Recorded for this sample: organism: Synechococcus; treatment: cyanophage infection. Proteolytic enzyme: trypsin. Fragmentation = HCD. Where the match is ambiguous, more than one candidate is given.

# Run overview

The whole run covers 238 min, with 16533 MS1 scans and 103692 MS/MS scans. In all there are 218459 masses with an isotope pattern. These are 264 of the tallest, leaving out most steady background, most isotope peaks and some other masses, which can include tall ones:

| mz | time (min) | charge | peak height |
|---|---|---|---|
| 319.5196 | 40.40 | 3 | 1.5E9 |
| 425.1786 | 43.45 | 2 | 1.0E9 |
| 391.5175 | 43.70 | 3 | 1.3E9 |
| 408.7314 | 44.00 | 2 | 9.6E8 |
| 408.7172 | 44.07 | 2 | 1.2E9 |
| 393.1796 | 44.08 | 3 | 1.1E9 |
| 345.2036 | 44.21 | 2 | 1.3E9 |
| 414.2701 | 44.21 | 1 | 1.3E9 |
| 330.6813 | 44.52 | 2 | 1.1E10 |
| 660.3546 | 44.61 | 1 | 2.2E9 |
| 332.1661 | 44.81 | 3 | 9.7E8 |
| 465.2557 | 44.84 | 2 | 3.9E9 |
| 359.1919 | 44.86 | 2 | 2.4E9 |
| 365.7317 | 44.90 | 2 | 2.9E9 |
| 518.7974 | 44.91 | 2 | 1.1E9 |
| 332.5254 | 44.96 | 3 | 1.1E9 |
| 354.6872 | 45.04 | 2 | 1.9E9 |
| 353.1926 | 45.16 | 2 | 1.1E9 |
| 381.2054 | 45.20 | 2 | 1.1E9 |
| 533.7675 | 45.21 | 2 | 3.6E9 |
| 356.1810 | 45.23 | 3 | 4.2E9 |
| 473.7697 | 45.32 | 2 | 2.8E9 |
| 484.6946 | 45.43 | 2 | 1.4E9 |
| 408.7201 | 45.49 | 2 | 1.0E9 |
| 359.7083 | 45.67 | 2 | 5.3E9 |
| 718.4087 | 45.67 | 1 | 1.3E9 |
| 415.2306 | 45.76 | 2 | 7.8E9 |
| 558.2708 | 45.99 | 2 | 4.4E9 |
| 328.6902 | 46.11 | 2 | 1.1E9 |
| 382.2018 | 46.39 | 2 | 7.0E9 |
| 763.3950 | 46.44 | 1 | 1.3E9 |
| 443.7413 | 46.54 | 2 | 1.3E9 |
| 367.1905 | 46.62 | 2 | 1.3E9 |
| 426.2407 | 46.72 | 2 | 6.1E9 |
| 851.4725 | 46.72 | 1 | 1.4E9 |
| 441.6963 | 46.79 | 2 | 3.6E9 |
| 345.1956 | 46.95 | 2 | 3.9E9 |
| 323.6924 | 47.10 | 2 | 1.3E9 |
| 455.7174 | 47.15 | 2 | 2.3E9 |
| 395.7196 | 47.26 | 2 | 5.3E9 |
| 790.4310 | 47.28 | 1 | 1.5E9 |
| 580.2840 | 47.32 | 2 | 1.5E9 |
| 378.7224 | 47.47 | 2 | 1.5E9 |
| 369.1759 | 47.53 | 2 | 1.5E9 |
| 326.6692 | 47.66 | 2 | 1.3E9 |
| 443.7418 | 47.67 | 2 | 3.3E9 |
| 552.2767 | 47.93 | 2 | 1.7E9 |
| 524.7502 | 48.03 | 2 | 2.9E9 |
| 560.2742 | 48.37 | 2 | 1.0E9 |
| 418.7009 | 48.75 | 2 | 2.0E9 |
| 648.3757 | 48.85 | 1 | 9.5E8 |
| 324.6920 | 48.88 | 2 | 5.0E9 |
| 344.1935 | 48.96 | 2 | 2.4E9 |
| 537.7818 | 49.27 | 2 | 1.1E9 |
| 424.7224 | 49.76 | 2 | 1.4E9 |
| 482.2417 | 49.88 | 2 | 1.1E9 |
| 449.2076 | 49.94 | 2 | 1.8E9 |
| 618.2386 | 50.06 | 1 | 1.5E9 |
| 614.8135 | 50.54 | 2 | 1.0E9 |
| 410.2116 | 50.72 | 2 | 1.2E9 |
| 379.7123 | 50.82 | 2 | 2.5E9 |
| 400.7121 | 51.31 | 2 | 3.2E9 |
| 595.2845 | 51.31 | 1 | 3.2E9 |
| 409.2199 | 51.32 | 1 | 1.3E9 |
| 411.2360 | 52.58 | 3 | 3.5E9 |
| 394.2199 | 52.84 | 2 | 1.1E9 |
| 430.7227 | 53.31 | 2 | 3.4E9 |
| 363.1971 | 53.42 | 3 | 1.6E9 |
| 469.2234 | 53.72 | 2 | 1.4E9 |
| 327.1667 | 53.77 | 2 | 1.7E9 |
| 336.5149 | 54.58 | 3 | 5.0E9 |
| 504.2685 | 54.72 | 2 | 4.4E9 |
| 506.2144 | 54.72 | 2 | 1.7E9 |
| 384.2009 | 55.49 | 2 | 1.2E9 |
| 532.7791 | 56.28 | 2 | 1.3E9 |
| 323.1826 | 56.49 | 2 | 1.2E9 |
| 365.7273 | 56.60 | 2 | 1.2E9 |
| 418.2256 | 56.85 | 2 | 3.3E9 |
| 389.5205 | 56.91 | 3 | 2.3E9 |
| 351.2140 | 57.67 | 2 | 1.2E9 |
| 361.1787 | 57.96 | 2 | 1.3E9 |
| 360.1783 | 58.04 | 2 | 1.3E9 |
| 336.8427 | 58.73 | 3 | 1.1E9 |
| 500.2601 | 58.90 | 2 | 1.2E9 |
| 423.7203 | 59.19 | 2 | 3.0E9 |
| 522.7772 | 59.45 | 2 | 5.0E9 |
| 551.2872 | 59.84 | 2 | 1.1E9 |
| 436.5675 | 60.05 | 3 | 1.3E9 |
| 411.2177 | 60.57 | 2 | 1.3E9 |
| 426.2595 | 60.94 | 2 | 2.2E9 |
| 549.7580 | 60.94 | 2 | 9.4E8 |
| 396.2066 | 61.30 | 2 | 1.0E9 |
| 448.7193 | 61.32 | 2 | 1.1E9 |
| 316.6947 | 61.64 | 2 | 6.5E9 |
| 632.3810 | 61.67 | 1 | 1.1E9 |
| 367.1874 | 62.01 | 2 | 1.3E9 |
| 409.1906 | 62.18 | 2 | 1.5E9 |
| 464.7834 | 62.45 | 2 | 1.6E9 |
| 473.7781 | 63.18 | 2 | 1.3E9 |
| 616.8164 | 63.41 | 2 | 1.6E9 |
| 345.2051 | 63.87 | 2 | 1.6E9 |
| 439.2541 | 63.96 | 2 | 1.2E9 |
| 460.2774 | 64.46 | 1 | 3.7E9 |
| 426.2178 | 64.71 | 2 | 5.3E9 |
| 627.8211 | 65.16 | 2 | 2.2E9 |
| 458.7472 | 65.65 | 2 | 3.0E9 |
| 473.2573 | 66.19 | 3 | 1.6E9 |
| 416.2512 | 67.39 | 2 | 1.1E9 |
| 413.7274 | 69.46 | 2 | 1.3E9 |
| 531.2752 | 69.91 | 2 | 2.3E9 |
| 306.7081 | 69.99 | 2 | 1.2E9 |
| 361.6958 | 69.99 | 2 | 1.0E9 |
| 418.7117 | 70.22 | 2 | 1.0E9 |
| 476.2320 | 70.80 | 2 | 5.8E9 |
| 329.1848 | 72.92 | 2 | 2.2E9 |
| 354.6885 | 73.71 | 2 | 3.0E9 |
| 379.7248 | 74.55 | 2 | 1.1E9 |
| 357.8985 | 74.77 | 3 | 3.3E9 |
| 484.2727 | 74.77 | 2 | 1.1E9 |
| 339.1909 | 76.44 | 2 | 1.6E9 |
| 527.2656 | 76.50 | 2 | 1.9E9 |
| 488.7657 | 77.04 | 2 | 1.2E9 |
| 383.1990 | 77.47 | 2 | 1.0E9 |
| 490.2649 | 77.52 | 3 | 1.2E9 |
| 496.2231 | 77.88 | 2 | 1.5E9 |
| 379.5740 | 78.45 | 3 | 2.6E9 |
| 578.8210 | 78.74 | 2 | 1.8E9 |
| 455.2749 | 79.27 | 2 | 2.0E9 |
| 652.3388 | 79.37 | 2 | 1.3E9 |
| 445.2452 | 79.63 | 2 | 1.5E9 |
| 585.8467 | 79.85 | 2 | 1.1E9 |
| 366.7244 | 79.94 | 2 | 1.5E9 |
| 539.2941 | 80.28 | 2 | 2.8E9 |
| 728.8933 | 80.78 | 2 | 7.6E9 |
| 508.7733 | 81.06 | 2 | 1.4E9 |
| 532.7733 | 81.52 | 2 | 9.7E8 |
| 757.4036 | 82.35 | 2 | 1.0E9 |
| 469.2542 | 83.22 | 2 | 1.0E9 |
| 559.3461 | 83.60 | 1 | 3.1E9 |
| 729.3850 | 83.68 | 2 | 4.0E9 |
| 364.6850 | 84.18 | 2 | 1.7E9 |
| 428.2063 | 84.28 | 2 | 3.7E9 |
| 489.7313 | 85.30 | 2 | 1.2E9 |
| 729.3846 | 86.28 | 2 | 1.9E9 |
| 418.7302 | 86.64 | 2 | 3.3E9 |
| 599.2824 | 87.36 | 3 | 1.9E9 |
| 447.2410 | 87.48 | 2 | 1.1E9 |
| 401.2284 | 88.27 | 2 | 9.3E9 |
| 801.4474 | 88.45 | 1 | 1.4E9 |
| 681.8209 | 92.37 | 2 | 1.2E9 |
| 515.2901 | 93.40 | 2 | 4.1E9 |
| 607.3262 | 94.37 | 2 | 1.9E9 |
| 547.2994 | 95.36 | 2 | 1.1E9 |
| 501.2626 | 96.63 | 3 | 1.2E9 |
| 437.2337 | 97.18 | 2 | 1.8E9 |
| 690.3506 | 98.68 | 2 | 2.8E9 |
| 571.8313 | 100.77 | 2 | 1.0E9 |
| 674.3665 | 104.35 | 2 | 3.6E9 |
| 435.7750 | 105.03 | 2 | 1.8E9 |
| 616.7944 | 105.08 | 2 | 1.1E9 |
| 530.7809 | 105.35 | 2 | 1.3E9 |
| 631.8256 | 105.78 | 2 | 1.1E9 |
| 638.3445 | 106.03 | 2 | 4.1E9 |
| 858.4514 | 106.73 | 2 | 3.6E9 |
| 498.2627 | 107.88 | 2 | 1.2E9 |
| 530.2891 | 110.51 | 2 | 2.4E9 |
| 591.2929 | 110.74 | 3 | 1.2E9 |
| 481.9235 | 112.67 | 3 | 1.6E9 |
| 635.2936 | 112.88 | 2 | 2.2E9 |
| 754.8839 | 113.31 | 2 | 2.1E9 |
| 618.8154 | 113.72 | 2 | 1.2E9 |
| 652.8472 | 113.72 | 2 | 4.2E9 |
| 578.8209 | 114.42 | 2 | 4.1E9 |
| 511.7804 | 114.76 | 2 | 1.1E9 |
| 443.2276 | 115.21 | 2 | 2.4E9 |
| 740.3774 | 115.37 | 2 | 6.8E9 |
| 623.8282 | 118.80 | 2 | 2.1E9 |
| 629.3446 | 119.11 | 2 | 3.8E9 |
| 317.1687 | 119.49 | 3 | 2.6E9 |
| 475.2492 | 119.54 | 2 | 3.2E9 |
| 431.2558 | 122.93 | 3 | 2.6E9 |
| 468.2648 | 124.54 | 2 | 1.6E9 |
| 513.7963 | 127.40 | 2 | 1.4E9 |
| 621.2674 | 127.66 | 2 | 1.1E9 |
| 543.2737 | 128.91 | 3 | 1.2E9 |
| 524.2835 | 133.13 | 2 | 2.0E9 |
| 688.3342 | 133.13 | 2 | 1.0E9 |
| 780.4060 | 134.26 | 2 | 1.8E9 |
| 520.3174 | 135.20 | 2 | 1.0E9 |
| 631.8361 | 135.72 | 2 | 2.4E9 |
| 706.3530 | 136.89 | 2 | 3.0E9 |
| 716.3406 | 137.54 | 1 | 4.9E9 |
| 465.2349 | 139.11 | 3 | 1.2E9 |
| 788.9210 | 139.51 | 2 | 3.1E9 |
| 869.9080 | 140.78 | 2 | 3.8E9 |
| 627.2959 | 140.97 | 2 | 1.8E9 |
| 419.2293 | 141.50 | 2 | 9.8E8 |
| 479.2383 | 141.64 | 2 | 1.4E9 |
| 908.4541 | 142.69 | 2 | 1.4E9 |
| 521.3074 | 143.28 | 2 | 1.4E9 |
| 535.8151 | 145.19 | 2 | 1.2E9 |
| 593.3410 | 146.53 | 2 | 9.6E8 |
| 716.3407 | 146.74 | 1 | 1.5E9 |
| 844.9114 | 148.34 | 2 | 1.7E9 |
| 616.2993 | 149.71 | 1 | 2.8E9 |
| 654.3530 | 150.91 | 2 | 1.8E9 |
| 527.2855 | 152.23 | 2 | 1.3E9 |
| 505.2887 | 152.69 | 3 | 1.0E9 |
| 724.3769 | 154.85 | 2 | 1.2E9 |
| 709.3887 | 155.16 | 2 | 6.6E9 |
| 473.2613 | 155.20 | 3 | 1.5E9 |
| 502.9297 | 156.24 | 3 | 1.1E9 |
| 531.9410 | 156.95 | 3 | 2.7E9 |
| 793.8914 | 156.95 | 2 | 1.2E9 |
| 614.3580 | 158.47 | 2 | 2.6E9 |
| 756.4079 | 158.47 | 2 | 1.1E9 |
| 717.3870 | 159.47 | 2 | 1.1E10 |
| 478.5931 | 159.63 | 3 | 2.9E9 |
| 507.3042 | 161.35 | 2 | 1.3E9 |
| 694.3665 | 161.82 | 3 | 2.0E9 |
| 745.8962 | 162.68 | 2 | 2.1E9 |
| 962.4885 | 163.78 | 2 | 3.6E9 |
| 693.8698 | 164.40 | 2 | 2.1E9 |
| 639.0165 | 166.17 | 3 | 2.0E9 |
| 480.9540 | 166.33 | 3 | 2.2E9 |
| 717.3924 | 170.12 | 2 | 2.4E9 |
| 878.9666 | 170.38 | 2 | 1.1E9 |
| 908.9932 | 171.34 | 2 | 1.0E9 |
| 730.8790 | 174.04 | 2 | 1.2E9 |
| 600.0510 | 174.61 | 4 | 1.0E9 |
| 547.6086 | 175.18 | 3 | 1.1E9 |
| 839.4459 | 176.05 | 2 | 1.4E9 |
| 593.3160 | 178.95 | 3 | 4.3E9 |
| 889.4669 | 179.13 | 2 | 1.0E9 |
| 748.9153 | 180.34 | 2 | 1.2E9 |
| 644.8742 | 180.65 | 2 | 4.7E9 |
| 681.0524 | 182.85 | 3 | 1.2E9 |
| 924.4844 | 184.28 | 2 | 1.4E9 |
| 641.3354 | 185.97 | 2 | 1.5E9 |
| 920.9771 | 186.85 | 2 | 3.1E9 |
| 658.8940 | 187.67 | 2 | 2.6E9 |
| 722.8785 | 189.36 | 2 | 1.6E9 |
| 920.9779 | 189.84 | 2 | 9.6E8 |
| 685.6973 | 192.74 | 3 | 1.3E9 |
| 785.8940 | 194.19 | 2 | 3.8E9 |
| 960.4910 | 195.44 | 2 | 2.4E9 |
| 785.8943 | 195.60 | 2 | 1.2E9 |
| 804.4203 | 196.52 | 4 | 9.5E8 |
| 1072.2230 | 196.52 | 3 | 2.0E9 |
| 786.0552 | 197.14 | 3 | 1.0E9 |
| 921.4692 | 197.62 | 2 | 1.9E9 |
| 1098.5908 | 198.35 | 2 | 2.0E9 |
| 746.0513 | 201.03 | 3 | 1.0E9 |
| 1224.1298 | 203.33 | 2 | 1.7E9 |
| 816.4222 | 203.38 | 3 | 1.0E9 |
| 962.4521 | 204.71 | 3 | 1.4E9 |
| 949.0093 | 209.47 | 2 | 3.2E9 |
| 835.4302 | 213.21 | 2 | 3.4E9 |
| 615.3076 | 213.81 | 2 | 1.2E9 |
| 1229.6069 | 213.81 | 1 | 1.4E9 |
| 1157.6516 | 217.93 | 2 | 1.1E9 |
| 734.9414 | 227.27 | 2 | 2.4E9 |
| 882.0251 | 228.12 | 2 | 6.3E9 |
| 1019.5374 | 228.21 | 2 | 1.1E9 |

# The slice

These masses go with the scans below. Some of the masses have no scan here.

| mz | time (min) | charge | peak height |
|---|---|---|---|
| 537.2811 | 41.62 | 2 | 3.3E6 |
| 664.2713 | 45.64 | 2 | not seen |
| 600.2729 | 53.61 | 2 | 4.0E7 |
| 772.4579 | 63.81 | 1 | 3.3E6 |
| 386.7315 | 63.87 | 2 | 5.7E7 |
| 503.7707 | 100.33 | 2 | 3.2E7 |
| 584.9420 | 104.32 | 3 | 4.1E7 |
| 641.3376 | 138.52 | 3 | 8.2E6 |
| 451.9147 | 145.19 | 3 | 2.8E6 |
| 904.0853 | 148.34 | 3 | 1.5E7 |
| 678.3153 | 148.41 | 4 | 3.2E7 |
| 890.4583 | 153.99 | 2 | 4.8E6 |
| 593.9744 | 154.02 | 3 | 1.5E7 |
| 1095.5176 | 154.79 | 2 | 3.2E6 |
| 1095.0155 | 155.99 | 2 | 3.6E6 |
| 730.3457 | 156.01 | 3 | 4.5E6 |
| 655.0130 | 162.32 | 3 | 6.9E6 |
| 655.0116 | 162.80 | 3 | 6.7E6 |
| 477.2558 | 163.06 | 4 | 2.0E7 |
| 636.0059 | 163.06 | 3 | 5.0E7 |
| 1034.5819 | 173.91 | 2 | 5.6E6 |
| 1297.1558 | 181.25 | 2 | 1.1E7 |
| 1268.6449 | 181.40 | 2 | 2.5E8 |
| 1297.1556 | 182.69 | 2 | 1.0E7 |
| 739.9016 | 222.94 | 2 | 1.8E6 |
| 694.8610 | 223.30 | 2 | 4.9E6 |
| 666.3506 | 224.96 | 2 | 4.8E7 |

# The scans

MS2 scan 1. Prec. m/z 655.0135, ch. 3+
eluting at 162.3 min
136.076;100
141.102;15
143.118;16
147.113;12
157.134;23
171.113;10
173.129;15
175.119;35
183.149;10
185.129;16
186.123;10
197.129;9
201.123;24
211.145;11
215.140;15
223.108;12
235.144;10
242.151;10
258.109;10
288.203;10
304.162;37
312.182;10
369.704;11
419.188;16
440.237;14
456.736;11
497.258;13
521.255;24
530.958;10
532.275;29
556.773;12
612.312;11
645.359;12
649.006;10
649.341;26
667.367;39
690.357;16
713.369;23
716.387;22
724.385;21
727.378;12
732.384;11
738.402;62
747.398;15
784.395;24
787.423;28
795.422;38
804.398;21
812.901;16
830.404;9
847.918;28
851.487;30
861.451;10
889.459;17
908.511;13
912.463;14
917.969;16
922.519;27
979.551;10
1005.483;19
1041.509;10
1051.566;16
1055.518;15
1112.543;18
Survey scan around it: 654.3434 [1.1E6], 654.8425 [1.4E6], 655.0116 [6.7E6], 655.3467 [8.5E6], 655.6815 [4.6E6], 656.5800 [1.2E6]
Fragment ions: y1+ +R (175.119); y2+ +H (312.182); y3+ +Q (440.237); y5+ +NL (667.367); y6+ +A (738.402); y6++ (369.704); y7+ +I (851.487); y8+ +A (922.519); y9+ +E (1051.566); y16++ (889.459); b6+ (713.369); b7+ +A (784.395); b8+ +Q (912.463); b8++ (456.736); b9+ +E (1041.509); b9++ (521.255); b10+ +A (1112.543); b10++ (556.773); prec-H2O+++ (649.006); prec-NH3+++ (649.341); int(DAA) (258.109)
Call: K(cam)PLMDAAQEAIANLQHR (50%); else (cam)-KPLMDAAQEAIANLQHR (10%); else KPLM(cam)DAAQEAIANLQHR (5%); else KPLMD(cam)AAQEAIANLQHR (5%)

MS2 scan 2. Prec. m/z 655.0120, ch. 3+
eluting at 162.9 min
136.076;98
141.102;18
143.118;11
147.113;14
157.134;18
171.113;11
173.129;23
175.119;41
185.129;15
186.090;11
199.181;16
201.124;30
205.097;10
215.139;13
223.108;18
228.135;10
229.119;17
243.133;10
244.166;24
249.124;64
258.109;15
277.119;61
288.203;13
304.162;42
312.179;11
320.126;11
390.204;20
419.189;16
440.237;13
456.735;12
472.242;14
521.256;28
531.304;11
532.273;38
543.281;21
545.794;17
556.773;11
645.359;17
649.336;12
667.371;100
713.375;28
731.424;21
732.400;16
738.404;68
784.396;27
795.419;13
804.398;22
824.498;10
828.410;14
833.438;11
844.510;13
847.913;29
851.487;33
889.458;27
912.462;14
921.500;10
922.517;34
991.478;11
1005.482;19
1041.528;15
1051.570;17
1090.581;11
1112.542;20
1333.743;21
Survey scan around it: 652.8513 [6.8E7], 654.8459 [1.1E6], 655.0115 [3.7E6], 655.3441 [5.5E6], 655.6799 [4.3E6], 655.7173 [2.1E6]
Fragment ions: y1+ +R (175.119); y2+ +H (312.179); y3+ +Q (440.237); y5+ +NL (667.371); y6+ +A (738.404); y7+ +I (851.487); y8+ +A (922.517); y9+ +E (1051.570); y16++ (889.458); b7+ (784.396); b8+ +Q (912.462); b8++ (456.735); b9++ +E (521.256); b10+ +A (1112.542); b10++ (556.773); prec-NH3+++ (649.336); int(DAA) (258.109)
Call: K(cam)PLMDAAQEAIANLQHR (70%); else (cam)-KPLMDAAQEAIANLQHR (15%)

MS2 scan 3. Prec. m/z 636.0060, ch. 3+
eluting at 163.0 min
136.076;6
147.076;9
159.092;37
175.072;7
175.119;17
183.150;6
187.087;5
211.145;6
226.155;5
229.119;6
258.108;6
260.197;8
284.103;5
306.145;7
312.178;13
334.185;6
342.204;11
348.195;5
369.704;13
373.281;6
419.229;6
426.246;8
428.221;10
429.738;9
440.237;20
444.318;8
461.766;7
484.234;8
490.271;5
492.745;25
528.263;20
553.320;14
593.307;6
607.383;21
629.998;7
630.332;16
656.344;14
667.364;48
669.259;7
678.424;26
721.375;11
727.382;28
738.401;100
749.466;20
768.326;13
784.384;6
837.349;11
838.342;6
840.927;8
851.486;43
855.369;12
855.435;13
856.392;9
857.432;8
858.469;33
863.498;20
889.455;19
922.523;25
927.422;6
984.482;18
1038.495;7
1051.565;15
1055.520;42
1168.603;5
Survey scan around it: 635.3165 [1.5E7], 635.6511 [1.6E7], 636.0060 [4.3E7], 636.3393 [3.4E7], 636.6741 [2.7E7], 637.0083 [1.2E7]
Fragment ions: y1+ +R (175.119); y2+ +H (312.178); y3+ +Q (440.237); y4+ +L (553.320); y5+ +N (667.364); y5++ (334.185); y6+ +A (738.401); y6++ (369.704); y7+ +I (851.486); y7++ (426.246); y8+ +A (922.523); y8++ (461.766); y9+ +E (1051.565); y14++ (784.384); y15++ +L (840.927); y16++ +P (889.455); y16+++ (593.307); b2+ +KP (226.155); b6+ (656.344); b7+ +A (727.382); b8+ +Q (855.435); b8++ (428.221); b9+ +E (984.482); b9++ (492.745); b10+ +A (1055.520); b10++ (528.263); b11+ +I (1168.603); y6-NH3+ (721.375); b9-NH3++ (484.234); b10-NH3+ (1038.495); prec-H2O+++ (629.998); prec-NH3+++ (630.332); int(PL-CO) (183.150); int(PL) (211.145); int(QE) (258.108)
Call: KPLMDAAQEAIANLQHR (99%)
Looks chimeric with: SSGNAHDVSWNAAYALIK (3+), giving b2+ (175.072); y2+ (260.197); y3+ (373.281); y4+ (444.318); y5+ (607.383); b7+ (669.259); y6+ (678.424); b8+ (768.326); y8+ (863.498)

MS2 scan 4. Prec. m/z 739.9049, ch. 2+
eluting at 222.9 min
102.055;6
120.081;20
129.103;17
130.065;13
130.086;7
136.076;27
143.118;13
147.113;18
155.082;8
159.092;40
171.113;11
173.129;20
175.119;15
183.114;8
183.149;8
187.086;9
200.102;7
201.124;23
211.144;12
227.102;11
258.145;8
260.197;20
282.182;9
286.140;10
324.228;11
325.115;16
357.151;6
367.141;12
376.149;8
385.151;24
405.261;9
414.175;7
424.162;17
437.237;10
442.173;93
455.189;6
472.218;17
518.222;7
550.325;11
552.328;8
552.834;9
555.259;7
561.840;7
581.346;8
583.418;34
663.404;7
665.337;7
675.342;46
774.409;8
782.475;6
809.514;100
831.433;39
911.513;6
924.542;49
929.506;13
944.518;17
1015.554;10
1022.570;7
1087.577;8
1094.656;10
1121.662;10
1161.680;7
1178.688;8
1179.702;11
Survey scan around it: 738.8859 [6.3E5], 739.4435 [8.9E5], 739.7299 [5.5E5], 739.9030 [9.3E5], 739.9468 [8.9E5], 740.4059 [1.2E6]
Fragment ions: y1+ +K (147.113); y2+ +L (260.197); y5+ +PLI (583.418); y7+ +PE (809.514); y7++ (405.261); y8+ +D (924.542); y10+ +GL (1094.656); b3+ +(pyro)-QSW (385.151); b4+ +G (442.173); b5+ +L (555.259); y1-H2O+ (129.103); y1-NH3+ (130.086); b3-H2O+ (367.141); b4-H2O+ (424.162); a4+ (414.175); int(GL-CO) (143.118); int(GL) (171.113); int(PL-CO) (183.149); int(PL) (211.144); int(PE) (227.102); int(GLD) (286.140); int(PLI) (324.228); int(PEPL) (437.237); int(WGLD) (472.218); int(PEPLI) (550.325); int(PEPLIL) (663.404); imm. E (102.055); imm. W (159.092)
Call: (pyro)-QSWGLDPEPLILK (90%)

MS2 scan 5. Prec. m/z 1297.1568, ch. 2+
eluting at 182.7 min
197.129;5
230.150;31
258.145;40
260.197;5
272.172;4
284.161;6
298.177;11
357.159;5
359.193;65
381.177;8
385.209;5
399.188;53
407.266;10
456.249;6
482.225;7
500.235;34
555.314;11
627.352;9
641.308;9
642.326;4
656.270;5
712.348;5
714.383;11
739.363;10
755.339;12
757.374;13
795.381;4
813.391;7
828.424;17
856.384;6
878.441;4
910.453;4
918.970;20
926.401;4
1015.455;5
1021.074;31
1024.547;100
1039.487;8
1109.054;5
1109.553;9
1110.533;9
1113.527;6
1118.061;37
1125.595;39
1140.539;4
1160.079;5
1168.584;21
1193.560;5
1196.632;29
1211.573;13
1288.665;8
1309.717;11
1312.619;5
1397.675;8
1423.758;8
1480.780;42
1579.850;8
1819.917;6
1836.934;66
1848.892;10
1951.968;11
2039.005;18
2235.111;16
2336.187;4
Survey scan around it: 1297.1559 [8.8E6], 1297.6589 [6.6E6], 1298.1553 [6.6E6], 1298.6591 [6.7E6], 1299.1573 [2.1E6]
Fragment ions: y2+ +IK (260.197); y3+ +F (407.266); y5+ +GY (627.352); y6+ +S (714.383); y7+ +N (828.424); y9+ +PV (1024.547); y10+ +T (1125.595); y11+ +A (1196.632); y12+ +L (1309.717); y13+ +N (1423.758); y14+ +G (1480.780); y15+ +V (1579.850); y17+ +PC(cam) (1836.934); y17++ (918.970); y18+ +D (1951.968); y19+ +S (2039.005); y21+ +PV (2235.111); y21++ (1118.061); y22++ +T (1168.584); b2+ +(cam)-TV (258.145); b3+ +T (359.193); b4+ +P (456.249); b5+ +V (555.314); b7+ +SD (757.374); b10+ +PC(cam)V (1113.527); b13+ +GNL (1397.675); y17-NH3+ (1819.917); y21-H2O++ (1109.054); y21-NH3++ (1109.553); y22-NH3++ (1160.079); b7-H2O+ (739.363); a2+ (230.150); int(PV) (197.129); int(PVS) (284.161); int(VTP) (298.177); int(PC(cam)V) (357.159); int(TPVS) (385.209); int(PVSD) (399.188); int(PC(cam)VGNL) (641.308); int(PVSDPC(cam)) (656.270)
Call: (cam)-TVTPVSDPC(cam)VGNLATPVNSGYFIK (65%)

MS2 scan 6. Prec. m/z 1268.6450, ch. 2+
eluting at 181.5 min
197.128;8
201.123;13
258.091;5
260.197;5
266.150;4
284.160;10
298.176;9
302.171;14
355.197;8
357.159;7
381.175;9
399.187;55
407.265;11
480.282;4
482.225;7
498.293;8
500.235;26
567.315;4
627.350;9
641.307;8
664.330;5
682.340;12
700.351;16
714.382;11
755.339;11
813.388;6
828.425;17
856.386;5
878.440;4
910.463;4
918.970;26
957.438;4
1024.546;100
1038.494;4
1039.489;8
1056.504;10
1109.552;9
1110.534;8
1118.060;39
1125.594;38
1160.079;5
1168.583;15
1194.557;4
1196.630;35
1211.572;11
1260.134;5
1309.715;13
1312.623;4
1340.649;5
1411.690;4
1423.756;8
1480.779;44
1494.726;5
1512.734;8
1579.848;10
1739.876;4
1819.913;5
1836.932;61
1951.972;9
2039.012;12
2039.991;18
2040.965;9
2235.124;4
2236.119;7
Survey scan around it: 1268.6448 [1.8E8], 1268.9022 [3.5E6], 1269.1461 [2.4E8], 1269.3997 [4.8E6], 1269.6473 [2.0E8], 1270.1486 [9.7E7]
Fragment ions: y2+ +IK (260.197); y3+ +F (407.265); y5+ +GY (627.350); y6+ +S (714.382); y7+ +N (828.425); y9+ +PV (1024.546); y10+ +T (1125.594); y11+ +A (1196.630); y12+ +L (1309.715); y13+ +N (1423.756); y14+ +G (1480.779); y15+ +V (1579.848); y16+ +C(cam) (1739.876); y17+ +P (1836.932); y17++ (918.970); y18+ +D (1951.972); y21+ +PVS (2235.124); y21++ (1118.060); y22++ +T (1168.583); b2+ +TV (201.123); b3+ +T (302.171); b5+ +PV (498.293); b7+ +SD (700.351); b9+ +PC(cam) (957.438); b10+ +V (1056.504); b13+ +GNL (1340.649); b14+ +A (1411.690); b15+ +T (1512.734); y8-NH3+ (910.463); y17-NH3+ (1819.913); y21-NH3++ (1109.552); y22-NH3++ (1160.079); b3-H2O+ (284.160); b5-H2O+ (480.282); b6-H2O+ (567.315); b7-H2O+ (682.340); b10-H2O+ (1038.494); b15-H2O+ (1494.726); prec-NH3++ (1260.134); int(PV) (197.128); int(PC(cam)) (258.091); int(VTP) (298.176); int(PC(cam)V) (357.159); int(PVSD) (399.187); int(PC(cam)VGNL) (641.307); y21+ M+1 (2236.119)
Call: TVTPVSDPC(cam)VGNLATPVNSGYFIK (99%)

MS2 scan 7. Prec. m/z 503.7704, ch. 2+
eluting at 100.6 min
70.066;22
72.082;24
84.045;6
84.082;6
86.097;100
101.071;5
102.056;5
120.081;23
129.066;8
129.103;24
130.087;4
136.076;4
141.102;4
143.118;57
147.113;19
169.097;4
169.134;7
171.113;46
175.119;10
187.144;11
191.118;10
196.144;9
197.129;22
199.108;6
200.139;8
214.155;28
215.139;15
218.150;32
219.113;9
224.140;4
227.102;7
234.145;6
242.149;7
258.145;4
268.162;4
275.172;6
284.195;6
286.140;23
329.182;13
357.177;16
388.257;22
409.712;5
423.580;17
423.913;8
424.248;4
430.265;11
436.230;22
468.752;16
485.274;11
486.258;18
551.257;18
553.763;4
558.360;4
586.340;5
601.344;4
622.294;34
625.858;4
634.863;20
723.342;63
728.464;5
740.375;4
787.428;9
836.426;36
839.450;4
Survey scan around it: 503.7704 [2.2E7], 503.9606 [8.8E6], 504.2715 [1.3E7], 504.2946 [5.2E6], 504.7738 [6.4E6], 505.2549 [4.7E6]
Fragment ions: y1+ +R (175.119); y4+ +GGF (436.230); y5+ +D (551.257); y6+ +A (622.294); y7+ +T (723.342); y8+ +I (836.426); b2+ +AV (171.113); b3+ +I (284.195); y8-H2O++ (409.712); a2+ (143.118); int(IT-CO) (187.144); int(IT-H2O) (197.129); int(IT) (215.139); imm. V (72.082); imm. L/I (86.097); imm. F (120.081)
Call: AVITADGGFR (99%)

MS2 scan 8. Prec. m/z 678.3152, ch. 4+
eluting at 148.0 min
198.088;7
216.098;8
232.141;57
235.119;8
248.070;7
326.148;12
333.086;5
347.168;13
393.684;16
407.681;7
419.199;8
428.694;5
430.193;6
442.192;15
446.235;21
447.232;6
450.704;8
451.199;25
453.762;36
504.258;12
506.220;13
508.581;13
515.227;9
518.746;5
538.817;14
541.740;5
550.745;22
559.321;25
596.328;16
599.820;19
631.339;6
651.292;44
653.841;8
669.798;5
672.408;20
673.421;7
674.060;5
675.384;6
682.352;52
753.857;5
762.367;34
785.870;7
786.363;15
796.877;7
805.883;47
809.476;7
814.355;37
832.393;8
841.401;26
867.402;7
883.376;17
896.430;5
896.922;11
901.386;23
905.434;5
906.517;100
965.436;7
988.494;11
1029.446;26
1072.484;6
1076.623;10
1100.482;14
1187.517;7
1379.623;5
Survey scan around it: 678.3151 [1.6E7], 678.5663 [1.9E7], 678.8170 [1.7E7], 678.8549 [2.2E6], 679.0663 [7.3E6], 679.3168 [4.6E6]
Fragment ions: y2+ +GR (232.141); y3+ +D (347.168); y4+ +V (446.235); y5+ +I (559.321); y6+ +L (672.408); y8+ +PH (906.517); y8++ (453.762); y10+ +GL (1076.623); y10++ (538.817); y11++ +D (596.328); y12++ +D (653.841); y13++ +G (682.352); y14++ +C(cam) (762.367); y14+++ (508.581); y15++ +S (805.883); y16++ +A (841.401); y17++ +Q (905.434); b4+ (504.258); b5+ +M(ox) (651.292); b5++ (326.148); b6+ +Y (814.355); b6++ (407.681); b7+ +S (901.386); b7++ (451.199); b8+ +Q (1029.446); b8++ (515.227); b9+ +A (1100.482); b9++ (550.745); b10+ +S (1187.517); y14-NH3++ (753.857); y15-H2O++ (796.877); y16-H2O++ (832.393); y17-H2O++ (896.430); y17-NH3++ (896.922); b7-H2O+ (883.376); b7-H2O++ (442.192); b8-H2O++ (506.220); b9-H2O++ (541.740); a6+ (786.363); a9+ (1072.484); prec-NH3++++ (674.060); int(SQ-H2O) (198.088); int(SQ) (216.098); int(PH) (235.119); int(SC(cam)) (248.070); int(C(cam)GD) (333.086); int(PHLIVD) (675.384)
Call: ARFEM(ox)YSQASC(cam)GDDGLPHLIVDGR (99%)

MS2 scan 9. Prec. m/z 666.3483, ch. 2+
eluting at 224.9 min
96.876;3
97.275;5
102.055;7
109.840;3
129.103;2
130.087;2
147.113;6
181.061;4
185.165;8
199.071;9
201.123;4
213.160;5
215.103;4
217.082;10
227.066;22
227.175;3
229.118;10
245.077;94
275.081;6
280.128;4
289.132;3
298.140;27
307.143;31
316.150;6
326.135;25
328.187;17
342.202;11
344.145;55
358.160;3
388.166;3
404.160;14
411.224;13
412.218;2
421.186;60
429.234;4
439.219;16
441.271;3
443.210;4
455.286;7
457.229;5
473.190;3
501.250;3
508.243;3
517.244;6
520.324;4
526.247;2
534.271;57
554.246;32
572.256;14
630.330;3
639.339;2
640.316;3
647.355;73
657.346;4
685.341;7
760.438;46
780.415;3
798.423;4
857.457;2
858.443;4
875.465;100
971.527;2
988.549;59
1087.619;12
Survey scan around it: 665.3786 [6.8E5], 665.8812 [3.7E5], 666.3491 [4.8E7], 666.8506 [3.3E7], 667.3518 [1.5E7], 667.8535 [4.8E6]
Fragment ions: y1+ +K (147.113); y2+ +C(cam) (307.143); y3+ +N (421.186); y4+ +L (534.271); y5+ +L (647.355); y6+ +I (760.438); y7+ +D (875.465); y8+ +L (988.549); y9+ +V (1087.619); b2+ +ED (245.077); b3+ +V (344.145); b4+ +L (457.229); b5+ +D (572.256); b6+ +I (685.341); b7+ +L (798.423); y1-H2O+ (129.103); y1-NH3+ (130.087); y2-H2O+ (289.132); y3-NH3+ (404.160); y4-NH3+ (517.244); y5-NH3+ (630.330); y7-H2O+ (857.457); y7-NH3+ (858.443); y7-H2O++ (429.234); y8-NH3+ (971.527); b2-H2O+ (227.066); b3-H2O+ (326.135); b4-H2O+ (439.219); b5-H2O+ (554.246); b7-H2O+ (780.415); a1+ (102.055); a2+ (217.082); a3+ (316.150); prec-H2O++ (657.346); int(VL-CO) (185.165); int(LD-CO) (201.123); int(VL) (213.160); int(DV) (215.103); int(IL) (227.175); int(LD) (229.118); int(NC(cam)) (275.081); int(DVL) (328.187); int(LDI) (342.202); int(LNC(cam)) (388.166); int(VLDI) (441.271); int(DVLD) (443.210); int(LDIL) (455.286); int(LLNC(cam)) (501.250)
Call: EDVLDILLNC(cam)K (99%)

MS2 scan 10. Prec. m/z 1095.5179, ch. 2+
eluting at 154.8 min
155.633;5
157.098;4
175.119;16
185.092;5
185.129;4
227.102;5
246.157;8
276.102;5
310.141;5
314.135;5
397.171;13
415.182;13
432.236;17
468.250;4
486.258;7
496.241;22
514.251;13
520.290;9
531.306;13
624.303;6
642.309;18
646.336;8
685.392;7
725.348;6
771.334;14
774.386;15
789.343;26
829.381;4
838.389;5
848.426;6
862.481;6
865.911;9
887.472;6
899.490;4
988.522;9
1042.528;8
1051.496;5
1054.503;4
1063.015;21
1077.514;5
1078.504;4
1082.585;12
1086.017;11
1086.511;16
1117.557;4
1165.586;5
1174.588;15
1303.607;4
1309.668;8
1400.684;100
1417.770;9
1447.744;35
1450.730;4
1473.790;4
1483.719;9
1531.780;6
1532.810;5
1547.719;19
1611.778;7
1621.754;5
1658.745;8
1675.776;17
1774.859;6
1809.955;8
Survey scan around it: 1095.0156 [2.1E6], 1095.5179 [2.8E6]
Fragment ions: y1+ +R (175.119); y2+ +A (246.157); y3+ +W (432.236); y4+ +V (531.306); y5+ +D (646.336); y6+ +Q (774.386); y7+ +I (887.472); y8+ +T (988.522); y9+ +E (1117.557); y10+ +G (1174.588); y12+ +PE (1400.684); y13+ +M(ox) (1547.719); y14+ +Q (1675.776); y14++ (838.389); y15+ +V (1774.859); y18++ +PET (1051.496); b2+ +SP (185.092); b3+ +E (314.135); b4+ +T (415.182); b5+ +V (514.251); b6+ +Q (642.309); b7+ +M(ox) (789.343); y13-CH4SO+ (1483.719); y14-CH4SO+ (1611.778); y14-H2O++ (829.381); b4-H2O+ (397.171); b5-H2O+ (496.241); b6-H2O+ (624.303); b7-CH4SO+ (725.348); b7-H2O+ (771.334); a2+ (157.098); a5+ (486.258); prec-CH4SO++ (1063.015); prec-H2O++ (1086.017); prec-NH3++ (1086.511); int(PE) (227.102); int(QM(ox)) (276.102)
Call: SPETVQM(ox)PEGETIQDVWAR as its M+1 isotope (99%)

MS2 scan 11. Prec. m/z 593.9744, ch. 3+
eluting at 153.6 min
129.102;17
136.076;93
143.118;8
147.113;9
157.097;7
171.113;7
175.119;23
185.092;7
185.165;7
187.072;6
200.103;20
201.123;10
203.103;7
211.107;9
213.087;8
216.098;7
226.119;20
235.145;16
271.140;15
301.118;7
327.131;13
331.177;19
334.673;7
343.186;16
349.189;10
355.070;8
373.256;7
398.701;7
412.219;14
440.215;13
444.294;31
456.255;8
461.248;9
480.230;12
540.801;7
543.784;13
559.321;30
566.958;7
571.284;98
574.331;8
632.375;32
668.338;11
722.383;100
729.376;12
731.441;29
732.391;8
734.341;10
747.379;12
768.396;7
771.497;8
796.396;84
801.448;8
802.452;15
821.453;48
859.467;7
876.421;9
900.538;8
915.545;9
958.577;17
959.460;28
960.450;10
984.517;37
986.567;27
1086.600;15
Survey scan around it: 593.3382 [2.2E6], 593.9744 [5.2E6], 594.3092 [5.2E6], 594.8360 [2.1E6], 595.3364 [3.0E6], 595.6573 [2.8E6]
Fragment ions: y1+ +R (175.119); y3+ +VV (373.256); y4+ +A (444.294); y5+ +D (559.321); y6+ +Y (722.383); y7+ +V (821.453); y8+ +Y (984.517); b4+ (456.255); b5+ +D (571.284); b6+ +P (668.338); b6++ (334.673); b7+ +Q (796.396); b7++ (398.701); b8+ +Y (959.460); b8++ (480.230); a7+ (768.396); int(AV-CO) (143.118); int(AV) (171.113); int(DP-CO) (185.092); int(DA) (187.072); int(DP) (213.087); int(PQ) (226.119); imm. Y (136.076)
Call: RAIDDPQYVYDAVVR (99%)

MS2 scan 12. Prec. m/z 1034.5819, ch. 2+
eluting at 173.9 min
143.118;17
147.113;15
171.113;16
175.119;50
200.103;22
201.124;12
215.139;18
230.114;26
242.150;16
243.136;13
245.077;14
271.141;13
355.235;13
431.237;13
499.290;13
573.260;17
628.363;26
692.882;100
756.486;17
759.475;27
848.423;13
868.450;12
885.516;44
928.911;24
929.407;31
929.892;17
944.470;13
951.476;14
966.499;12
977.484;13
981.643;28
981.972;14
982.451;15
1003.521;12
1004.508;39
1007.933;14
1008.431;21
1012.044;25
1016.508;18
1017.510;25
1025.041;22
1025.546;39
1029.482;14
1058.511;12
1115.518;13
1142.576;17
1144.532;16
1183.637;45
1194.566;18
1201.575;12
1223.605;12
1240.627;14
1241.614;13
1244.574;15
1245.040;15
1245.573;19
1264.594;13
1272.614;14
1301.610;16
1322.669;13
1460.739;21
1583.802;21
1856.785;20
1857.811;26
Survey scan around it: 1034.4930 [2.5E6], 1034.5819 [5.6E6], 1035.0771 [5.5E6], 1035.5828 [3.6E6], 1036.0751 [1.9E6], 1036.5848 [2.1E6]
Fragment ions: y1+ +R (175.119); y4+ +AQG (431.237); y8+ (885.516); y11++ +RVD (628.363); y12++ +E (692.882); b4+ (355.235); b11+ (1183.637); y14-NH3+ (1583.802); int(AAV) (242.150)
Call: IAAVLTDERVDELIVAQGR (90%)

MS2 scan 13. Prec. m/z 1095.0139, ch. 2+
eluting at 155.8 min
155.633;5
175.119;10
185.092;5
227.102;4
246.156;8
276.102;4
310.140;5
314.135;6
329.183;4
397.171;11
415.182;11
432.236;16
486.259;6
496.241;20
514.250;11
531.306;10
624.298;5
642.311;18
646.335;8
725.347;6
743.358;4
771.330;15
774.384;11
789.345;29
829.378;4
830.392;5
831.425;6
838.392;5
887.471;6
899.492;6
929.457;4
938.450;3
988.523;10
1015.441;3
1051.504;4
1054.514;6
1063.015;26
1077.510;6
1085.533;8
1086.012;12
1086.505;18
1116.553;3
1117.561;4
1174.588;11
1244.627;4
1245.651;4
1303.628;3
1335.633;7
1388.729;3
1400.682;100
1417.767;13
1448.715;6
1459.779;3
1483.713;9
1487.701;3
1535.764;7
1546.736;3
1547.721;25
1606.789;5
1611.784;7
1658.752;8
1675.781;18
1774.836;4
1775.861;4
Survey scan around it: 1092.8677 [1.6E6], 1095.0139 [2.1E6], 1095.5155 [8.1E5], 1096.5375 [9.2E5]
Fragment ions: y1+ +R (175.119); y2+ +A (246.156); y3+ +W (432.236); y4+ +V (531.306); y5+ +D (646.335); y6+ +Q (774.384); y7+ +I (887.471); y8+ +T (988.523); y9+ +E (1117.561); y10+ +G (1174.588); y11+ +E (1303.628); y12+ +P (1400.682); y13+ +M(ox) (1547.721); y14+ +Q (1675.781); y14++ (838.392); y15+ +V (1774.836); y16++ +T (938.450); y18++ +PE (1051.504); b2+ +SP (185.092); b3+ +E (314.135); b4+ +T (415.182); b5+ +V (514.250); b6+ +Q (642.311); b7+ +M(ox) (789.345); b9+ +PE (1015.441); y13-CH4SO+ (1483.713); y14-CH4SO+ (1611.784); b4-H2O+ (397.171); b5-H2O+ (496.241); b6-H2O+ (624.298); b7-CH4SO+ (725.347); b7-H2O+ (771.330); a5+ (486.259); prec-CH4SO++ (1063.015); prec-H2O++ (1086.012); prec-NH3++ (1086.505); int(PE) (227.102); int(QM(ox)) (276.102); int(TVQ) (329.183)
Call: SPETVQM(ox)PEGETIQDVWAR (99%)

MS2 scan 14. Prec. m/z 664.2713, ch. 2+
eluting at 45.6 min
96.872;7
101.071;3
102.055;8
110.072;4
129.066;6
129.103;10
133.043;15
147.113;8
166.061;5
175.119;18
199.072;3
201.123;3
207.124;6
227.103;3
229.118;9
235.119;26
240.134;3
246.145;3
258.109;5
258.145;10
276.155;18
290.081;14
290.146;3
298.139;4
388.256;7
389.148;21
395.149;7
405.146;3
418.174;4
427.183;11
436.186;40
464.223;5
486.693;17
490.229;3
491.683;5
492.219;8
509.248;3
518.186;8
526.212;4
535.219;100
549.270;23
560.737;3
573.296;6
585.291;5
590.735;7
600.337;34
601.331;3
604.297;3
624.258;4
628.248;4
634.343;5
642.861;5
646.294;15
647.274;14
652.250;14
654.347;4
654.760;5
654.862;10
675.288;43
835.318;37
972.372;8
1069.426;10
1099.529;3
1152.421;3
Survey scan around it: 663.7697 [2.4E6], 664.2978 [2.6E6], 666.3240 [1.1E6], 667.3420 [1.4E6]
Fragment ions: y1+ +R (175.119); y2+ +D (290.146); y5+ +PQC(cam) (675.288); y6+ +C(cam) (835.318); y7+ +H (972.372); y7++ (486.693); y8+ +P (1069.426); y8++ (535.219); y10++ +GE (628.248); b2+ +AG (129.066); b3+ +E (258.109); b5+ +PH (492.219); b6+ +C(cam) (652.250); b10+ (1152.421); y8-H2O++ (526.212); y9-H2O++ (590.735); a2+ (101.071); a5+ (464.223); a6+ (624.258); prec-H2O++ (654.760); int(PH-CO) (207.124); int(EP) (227.103); int(PH) (235.119); int(PHC(cam)) (395.149); imm. E (102.055); imm. H (110.072); imm. C(cam) (133.043)
Call: AGEPHC(cam)PQC(cam)DR as its M+1 isotope (99%)

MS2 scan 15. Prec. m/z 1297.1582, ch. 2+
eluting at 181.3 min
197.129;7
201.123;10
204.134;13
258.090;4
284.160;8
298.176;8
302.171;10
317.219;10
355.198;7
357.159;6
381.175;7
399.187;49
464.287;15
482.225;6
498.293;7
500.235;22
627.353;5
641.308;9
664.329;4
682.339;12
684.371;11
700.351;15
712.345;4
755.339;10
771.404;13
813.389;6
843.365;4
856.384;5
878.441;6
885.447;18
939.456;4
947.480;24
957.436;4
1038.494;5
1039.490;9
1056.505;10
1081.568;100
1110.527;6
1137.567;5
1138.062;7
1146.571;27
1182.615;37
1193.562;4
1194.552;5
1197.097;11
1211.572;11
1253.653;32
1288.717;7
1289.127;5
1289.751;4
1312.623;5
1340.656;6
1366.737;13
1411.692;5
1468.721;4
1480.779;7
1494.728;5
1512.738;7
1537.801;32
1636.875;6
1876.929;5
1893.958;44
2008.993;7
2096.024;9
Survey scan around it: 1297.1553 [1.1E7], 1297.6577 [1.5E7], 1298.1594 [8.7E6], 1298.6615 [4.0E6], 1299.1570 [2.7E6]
Fragment ions: none
Call: no confident match

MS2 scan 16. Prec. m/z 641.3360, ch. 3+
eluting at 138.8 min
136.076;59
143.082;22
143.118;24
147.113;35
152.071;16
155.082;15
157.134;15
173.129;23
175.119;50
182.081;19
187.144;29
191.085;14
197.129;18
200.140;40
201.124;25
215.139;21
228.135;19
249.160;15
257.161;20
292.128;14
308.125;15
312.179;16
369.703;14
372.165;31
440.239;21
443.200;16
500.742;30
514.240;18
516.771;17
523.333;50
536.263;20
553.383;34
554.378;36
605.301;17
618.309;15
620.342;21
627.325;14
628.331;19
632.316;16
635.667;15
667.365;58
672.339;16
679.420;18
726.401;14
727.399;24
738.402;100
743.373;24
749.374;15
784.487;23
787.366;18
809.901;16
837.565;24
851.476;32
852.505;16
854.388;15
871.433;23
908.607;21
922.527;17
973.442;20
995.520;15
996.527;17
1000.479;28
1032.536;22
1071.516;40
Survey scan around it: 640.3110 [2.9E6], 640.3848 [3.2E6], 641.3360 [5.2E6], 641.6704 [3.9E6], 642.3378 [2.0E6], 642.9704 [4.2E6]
Compared with scan 3, this peptide measures about 15.99 Da heavier. Shared peaks include that scan's y1+, y2+, y3+, y5+, y6+, y6++, y7+ and y8+. Shifted by that mass, divided by the ion's charge: scan 3's b6+ to 672.339, b7+ to 743.373, b8+ to 871.433, b9+ to 1000.479, b9++ to 500.742.
Fragment ions: y1+ +R (175.119); y2+ +H (312.179); y3+ +Q (440.239); y5+ +NL (667.365); y6+ +A (738.402); y6++ (369.703); y7+ +I (851.476); y8+ +A (922.527); b6+ (672.339); b7+ +A (743.373); b8+ +Q (871.433); b9+ +E (1000.479); b9++ (500.742); b10+ +A (1071.516); b10++ (536.263); b12++ +IA (628.331); prec-NH3+++ (635.667)
Call: KPLM(ox)DAAQEAIANLQHR (99%)

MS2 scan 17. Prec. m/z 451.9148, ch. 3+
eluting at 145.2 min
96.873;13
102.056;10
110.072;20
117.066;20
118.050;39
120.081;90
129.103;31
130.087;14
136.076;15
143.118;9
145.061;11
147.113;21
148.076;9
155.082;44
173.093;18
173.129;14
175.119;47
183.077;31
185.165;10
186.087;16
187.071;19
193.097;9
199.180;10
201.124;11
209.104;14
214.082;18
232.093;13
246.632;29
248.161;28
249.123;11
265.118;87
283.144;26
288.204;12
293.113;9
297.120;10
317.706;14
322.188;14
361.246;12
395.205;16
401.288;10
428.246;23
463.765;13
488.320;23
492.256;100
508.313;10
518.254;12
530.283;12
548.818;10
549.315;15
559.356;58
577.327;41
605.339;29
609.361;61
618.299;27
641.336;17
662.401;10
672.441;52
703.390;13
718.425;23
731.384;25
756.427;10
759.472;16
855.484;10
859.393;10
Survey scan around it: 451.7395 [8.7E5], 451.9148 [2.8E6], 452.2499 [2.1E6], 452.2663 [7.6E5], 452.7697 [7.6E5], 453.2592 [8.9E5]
Fragment ions: y1+ +R (175.119); y3+ +GY (395.205); y4+ +P (492.256); y4++ (246.632); y5+ +L (605.339); y6+ +L (718.425); y7+ +H (855.484); y7++ (428.246); y8++ +A (463.765); y10++ +GL (548.818); y11++ +G (577.327); b2-H2O+ (183.077); b4-H2O+ (297.120); b7-H2O+ (618.299); b8-H2O+ (731.384); a1+ (102.056); a2+ (173.093); int(AGG) (186.087); int(LAH) (322.188); imm. H (110.072); imm. Y (136.076)
Call: EAGGLAHLLPGYR (99%)

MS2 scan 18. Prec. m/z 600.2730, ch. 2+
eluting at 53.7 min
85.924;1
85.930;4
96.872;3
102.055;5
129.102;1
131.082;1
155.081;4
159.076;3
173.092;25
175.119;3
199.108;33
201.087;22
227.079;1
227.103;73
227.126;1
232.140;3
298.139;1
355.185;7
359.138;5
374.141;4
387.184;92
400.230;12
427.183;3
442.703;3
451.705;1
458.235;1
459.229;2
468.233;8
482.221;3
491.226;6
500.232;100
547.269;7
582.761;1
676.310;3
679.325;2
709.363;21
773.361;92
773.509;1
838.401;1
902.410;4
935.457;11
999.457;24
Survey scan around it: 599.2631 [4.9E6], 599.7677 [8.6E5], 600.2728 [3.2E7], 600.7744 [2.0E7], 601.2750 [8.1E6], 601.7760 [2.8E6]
Fragment ions: y1+ +R (175.119); y2+ +G (232.140); y4+ +PA (400.230); y5+ +M(ox) (547.269); y6+ +E (676.310); y7+ +P (773.361); y7++ (387.184); y8+ +E (902.410); y8++ (451.705); y9+ +P (999.457); y9++ (500.232); b2+ +AE (201.087); b3+ +P (298.139); b4+ +E (427.183); y7-CH4SO+ (709.363); y7-CH4SO++ (355.185); y8-CH4SO+ (838.401); y8-H2O++ (442.703); y9-CH4SO+ (935.457); y9-CH4SO++ (468.233); y9-H2O++ (491.226); a2+ (173.092); int(EP-CO) (199.108); int(EP) (227.103); int(PEM(ox)) (374.141); imm. E (102.055)
Call: AEPEPEM(ox)PAGR (99%)

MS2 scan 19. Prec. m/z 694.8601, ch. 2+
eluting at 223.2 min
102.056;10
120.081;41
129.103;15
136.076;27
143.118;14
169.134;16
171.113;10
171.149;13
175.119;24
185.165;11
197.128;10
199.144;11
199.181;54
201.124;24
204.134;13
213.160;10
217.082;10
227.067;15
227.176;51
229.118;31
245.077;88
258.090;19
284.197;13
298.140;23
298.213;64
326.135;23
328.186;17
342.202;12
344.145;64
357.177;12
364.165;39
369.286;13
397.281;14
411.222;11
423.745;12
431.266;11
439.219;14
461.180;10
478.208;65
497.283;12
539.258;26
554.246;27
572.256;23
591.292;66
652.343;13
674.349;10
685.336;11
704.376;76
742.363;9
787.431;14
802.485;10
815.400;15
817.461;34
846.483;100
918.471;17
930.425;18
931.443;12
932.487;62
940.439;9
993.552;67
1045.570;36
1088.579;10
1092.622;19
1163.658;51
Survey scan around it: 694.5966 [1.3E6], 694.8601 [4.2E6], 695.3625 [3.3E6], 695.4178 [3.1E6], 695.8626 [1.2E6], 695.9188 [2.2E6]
Fragment ions: none
Call: unassigned

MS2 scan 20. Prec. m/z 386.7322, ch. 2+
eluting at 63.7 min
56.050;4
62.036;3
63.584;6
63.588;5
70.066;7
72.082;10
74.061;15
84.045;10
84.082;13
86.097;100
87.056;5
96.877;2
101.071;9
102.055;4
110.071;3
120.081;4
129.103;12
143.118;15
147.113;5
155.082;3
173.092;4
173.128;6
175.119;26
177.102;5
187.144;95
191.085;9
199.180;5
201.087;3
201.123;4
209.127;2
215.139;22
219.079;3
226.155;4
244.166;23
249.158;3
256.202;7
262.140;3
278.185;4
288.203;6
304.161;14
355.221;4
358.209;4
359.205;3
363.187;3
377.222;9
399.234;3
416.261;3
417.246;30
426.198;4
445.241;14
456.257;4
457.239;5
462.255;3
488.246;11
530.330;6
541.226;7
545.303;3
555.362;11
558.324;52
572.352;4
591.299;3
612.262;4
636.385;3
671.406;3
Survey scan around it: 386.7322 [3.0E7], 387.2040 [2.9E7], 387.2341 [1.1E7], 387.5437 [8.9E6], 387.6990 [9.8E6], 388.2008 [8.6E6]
Fragment ions: y1+ +K (147.113); y2+ +P (244.166); y3+ +N (358.209); y4+ +S (445.241); y5+ +L (558.324); y6+ +L (671.406); b2+ +TL (215.139); y1-H2O+ (129.103); y2-H2O+ (226.155); a1+ (74.061); a2+ (187.144); int(LS-CO) (173.128); int(LS) (201.123); imm. P (70.066); imm. K-NH3 (84.082); imm. L/I (86.097); imm. N (87.056)
Call: TLLSNPK (99%)

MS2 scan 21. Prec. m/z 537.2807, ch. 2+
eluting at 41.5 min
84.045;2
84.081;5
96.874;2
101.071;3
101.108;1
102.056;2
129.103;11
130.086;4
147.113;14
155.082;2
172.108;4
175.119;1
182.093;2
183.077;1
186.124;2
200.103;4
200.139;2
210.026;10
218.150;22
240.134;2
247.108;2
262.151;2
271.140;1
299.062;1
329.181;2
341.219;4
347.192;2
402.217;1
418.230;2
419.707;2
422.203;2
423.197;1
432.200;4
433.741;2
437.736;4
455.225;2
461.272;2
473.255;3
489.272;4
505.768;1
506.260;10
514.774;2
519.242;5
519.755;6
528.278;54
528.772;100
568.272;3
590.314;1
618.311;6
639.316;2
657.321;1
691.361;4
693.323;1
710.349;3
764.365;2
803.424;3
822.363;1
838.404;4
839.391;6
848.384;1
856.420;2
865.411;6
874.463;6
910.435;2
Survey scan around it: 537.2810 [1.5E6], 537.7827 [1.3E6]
Fragment ions: y1+ +K (147.113); y2+ +A (218.150); y3+ +E (347.192); y4+ +A (418.230); y5+ +A (489.272); y6+ +E (618.311); y7+ +K(cam) (803.424); y7++ (402.217); y8+ +A (874.463); y8++ (437.736); y9++ +A (473.255); b2+ +QA (200.103); b3+ +A (271.140); b8+ (856.420); y1-H2O+ (129.103); y1-NH3+ (130.086); y2-H2O+ (200.139); y3-H2O+ (329.181); b2-H2O+ (182.093); b2-NH3+ (183.077); b5-NH3+ (568.272); b6-NH3+ (639.316); b7-NH3+ (710.349); b8-H2O+ (838.404); b8-NH3+ (839.391); b8-H2O++ (419.707); b9-NH3+ (910.435); b9-H2O++ (455.225); a1+ (101.071); a2+ (172.108); prec-H2O++ (528.278); prec-NH3++ (528.772); imm. E-H2O (84.045); imm. K-NH3 (84.081); imm. K (101.108); imm. E (102.056)
Call: QAAK(cam)EAAEAK (40%)

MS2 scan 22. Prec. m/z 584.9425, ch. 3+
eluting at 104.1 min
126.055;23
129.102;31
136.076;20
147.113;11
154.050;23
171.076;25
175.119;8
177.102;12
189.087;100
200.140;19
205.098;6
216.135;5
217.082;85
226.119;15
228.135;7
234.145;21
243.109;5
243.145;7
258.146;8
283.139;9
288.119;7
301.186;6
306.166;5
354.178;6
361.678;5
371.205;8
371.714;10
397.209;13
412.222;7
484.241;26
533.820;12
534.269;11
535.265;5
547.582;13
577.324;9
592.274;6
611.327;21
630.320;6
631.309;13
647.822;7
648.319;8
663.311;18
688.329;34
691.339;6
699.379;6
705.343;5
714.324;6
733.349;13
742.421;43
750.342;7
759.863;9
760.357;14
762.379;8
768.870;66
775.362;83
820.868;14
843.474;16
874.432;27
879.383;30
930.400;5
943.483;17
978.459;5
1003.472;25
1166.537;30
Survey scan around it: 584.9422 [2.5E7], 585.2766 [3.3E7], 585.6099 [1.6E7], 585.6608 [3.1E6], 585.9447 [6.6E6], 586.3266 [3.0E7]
Fragment ions: y1+ +K (147.113); y2+ +S (234.145); y3+ +Y (397.209); y4+ +S (484.241); y5+ +F (631.309); y6+ +G (688.329); y7+ +S (775.362); y8+ +V (874.432); y9+ +E (1003.472); y10+ +Y (1166.537); y11++ +K (647.822); y13++ +GN (733.349); y14++ +A (768.870); b2+ +SE (217.082); b3+ +A (288.119); b7+ (750.342); b8+ +E (879.383); b9+ +V (978.459); y1-H2O+ (129.102); y2-H2O+ (216.135); y14-H2O++ (759.863); y14-NH3++ (760.357); a2+ (189.087); int(GF-CO) (177.102); int(GF) (205.098); int(AGN) (243.109); int(NK) (243.145); int(AGNK) (371.205); imm. Y (136.076); y11++ M+1 (648.319)
Call: SEAGNKYEVSGFSYSK (99%)

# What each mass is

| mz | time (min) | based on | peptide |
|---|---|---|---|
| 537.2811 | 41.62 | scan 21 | QAAK(cam)EAAEAK (only a guess) |
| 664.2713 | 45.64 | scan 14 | AGEPHC(cam)PQC(cam)DR as its M+1 isotope |
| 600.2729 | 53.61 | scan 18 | AEPEPEM(ox)PAGR |
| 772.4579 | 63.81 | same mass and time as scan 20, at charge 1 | TLLSNPK |
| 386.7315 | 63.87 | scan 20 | TLLSNPK |
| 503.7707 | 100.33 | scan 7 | AVITADGGFR |
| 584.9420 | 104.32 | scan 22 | SEAGNKYEVSGFSYSK |
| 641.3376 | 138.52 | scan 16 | KPLM(ox)DAAQEAIANLQHR |
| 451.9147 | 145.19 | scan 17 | EAGGLAHLLPGYR |
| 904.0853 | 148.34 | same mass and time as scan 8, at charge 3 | ARFEM(ox)YSQASC(cam)GDDGLPHLIVDGR |
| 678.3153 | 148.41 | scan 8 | ARFEM(ox)YSQASC(cam)GDDGLPHLIVDGR |
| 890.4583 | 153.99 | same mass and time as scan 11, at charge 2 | RAIDDPQYVYDAVVR |
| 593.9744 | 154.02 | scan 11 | RAIDDPQYVYDAVVR |
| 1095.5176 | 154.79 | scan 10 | SPETVQM(ox)PEGETIQDVWAR as its M+1 isotope |
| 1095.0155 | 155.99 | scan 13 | SPETVQM(ox)PEGETIQDVWAR |
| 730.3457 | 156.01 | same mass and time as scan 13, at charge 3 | SPETVQM(ox)PEGETIQDVWAR |
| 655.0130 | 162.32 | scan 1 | K(cam)PLMDAAQEAIANLQHR (uncertain) |
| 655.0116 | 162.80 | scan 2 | K(cam)PLMDAAQEAIANLQHR (site uncertain) |
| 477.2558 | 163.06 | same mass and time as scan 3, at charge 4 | KPLMDAAQEAIANLQHR |
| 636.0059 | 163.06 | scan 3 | KPLMDAAQEAIANLQHR |
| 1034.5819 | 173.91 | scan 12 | IAAVLTDERVDELIVAQGR |
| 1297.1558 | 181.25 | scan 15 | no label |
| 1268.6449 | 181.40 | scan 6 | TVTPVSDPC(cam)VGNLATPVNSGYFIK |
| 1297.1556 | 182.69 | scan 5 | (cam)-TVTPVSDPC(cam)VGNLATPVNSGYFIK (uncertain) |
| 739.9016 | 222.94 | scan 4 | (pyro)-QSWGLDPEPLILK |
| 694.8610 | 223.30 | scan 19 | no label |
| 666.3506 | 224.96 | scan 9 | EDVLDILLNC(cam)K |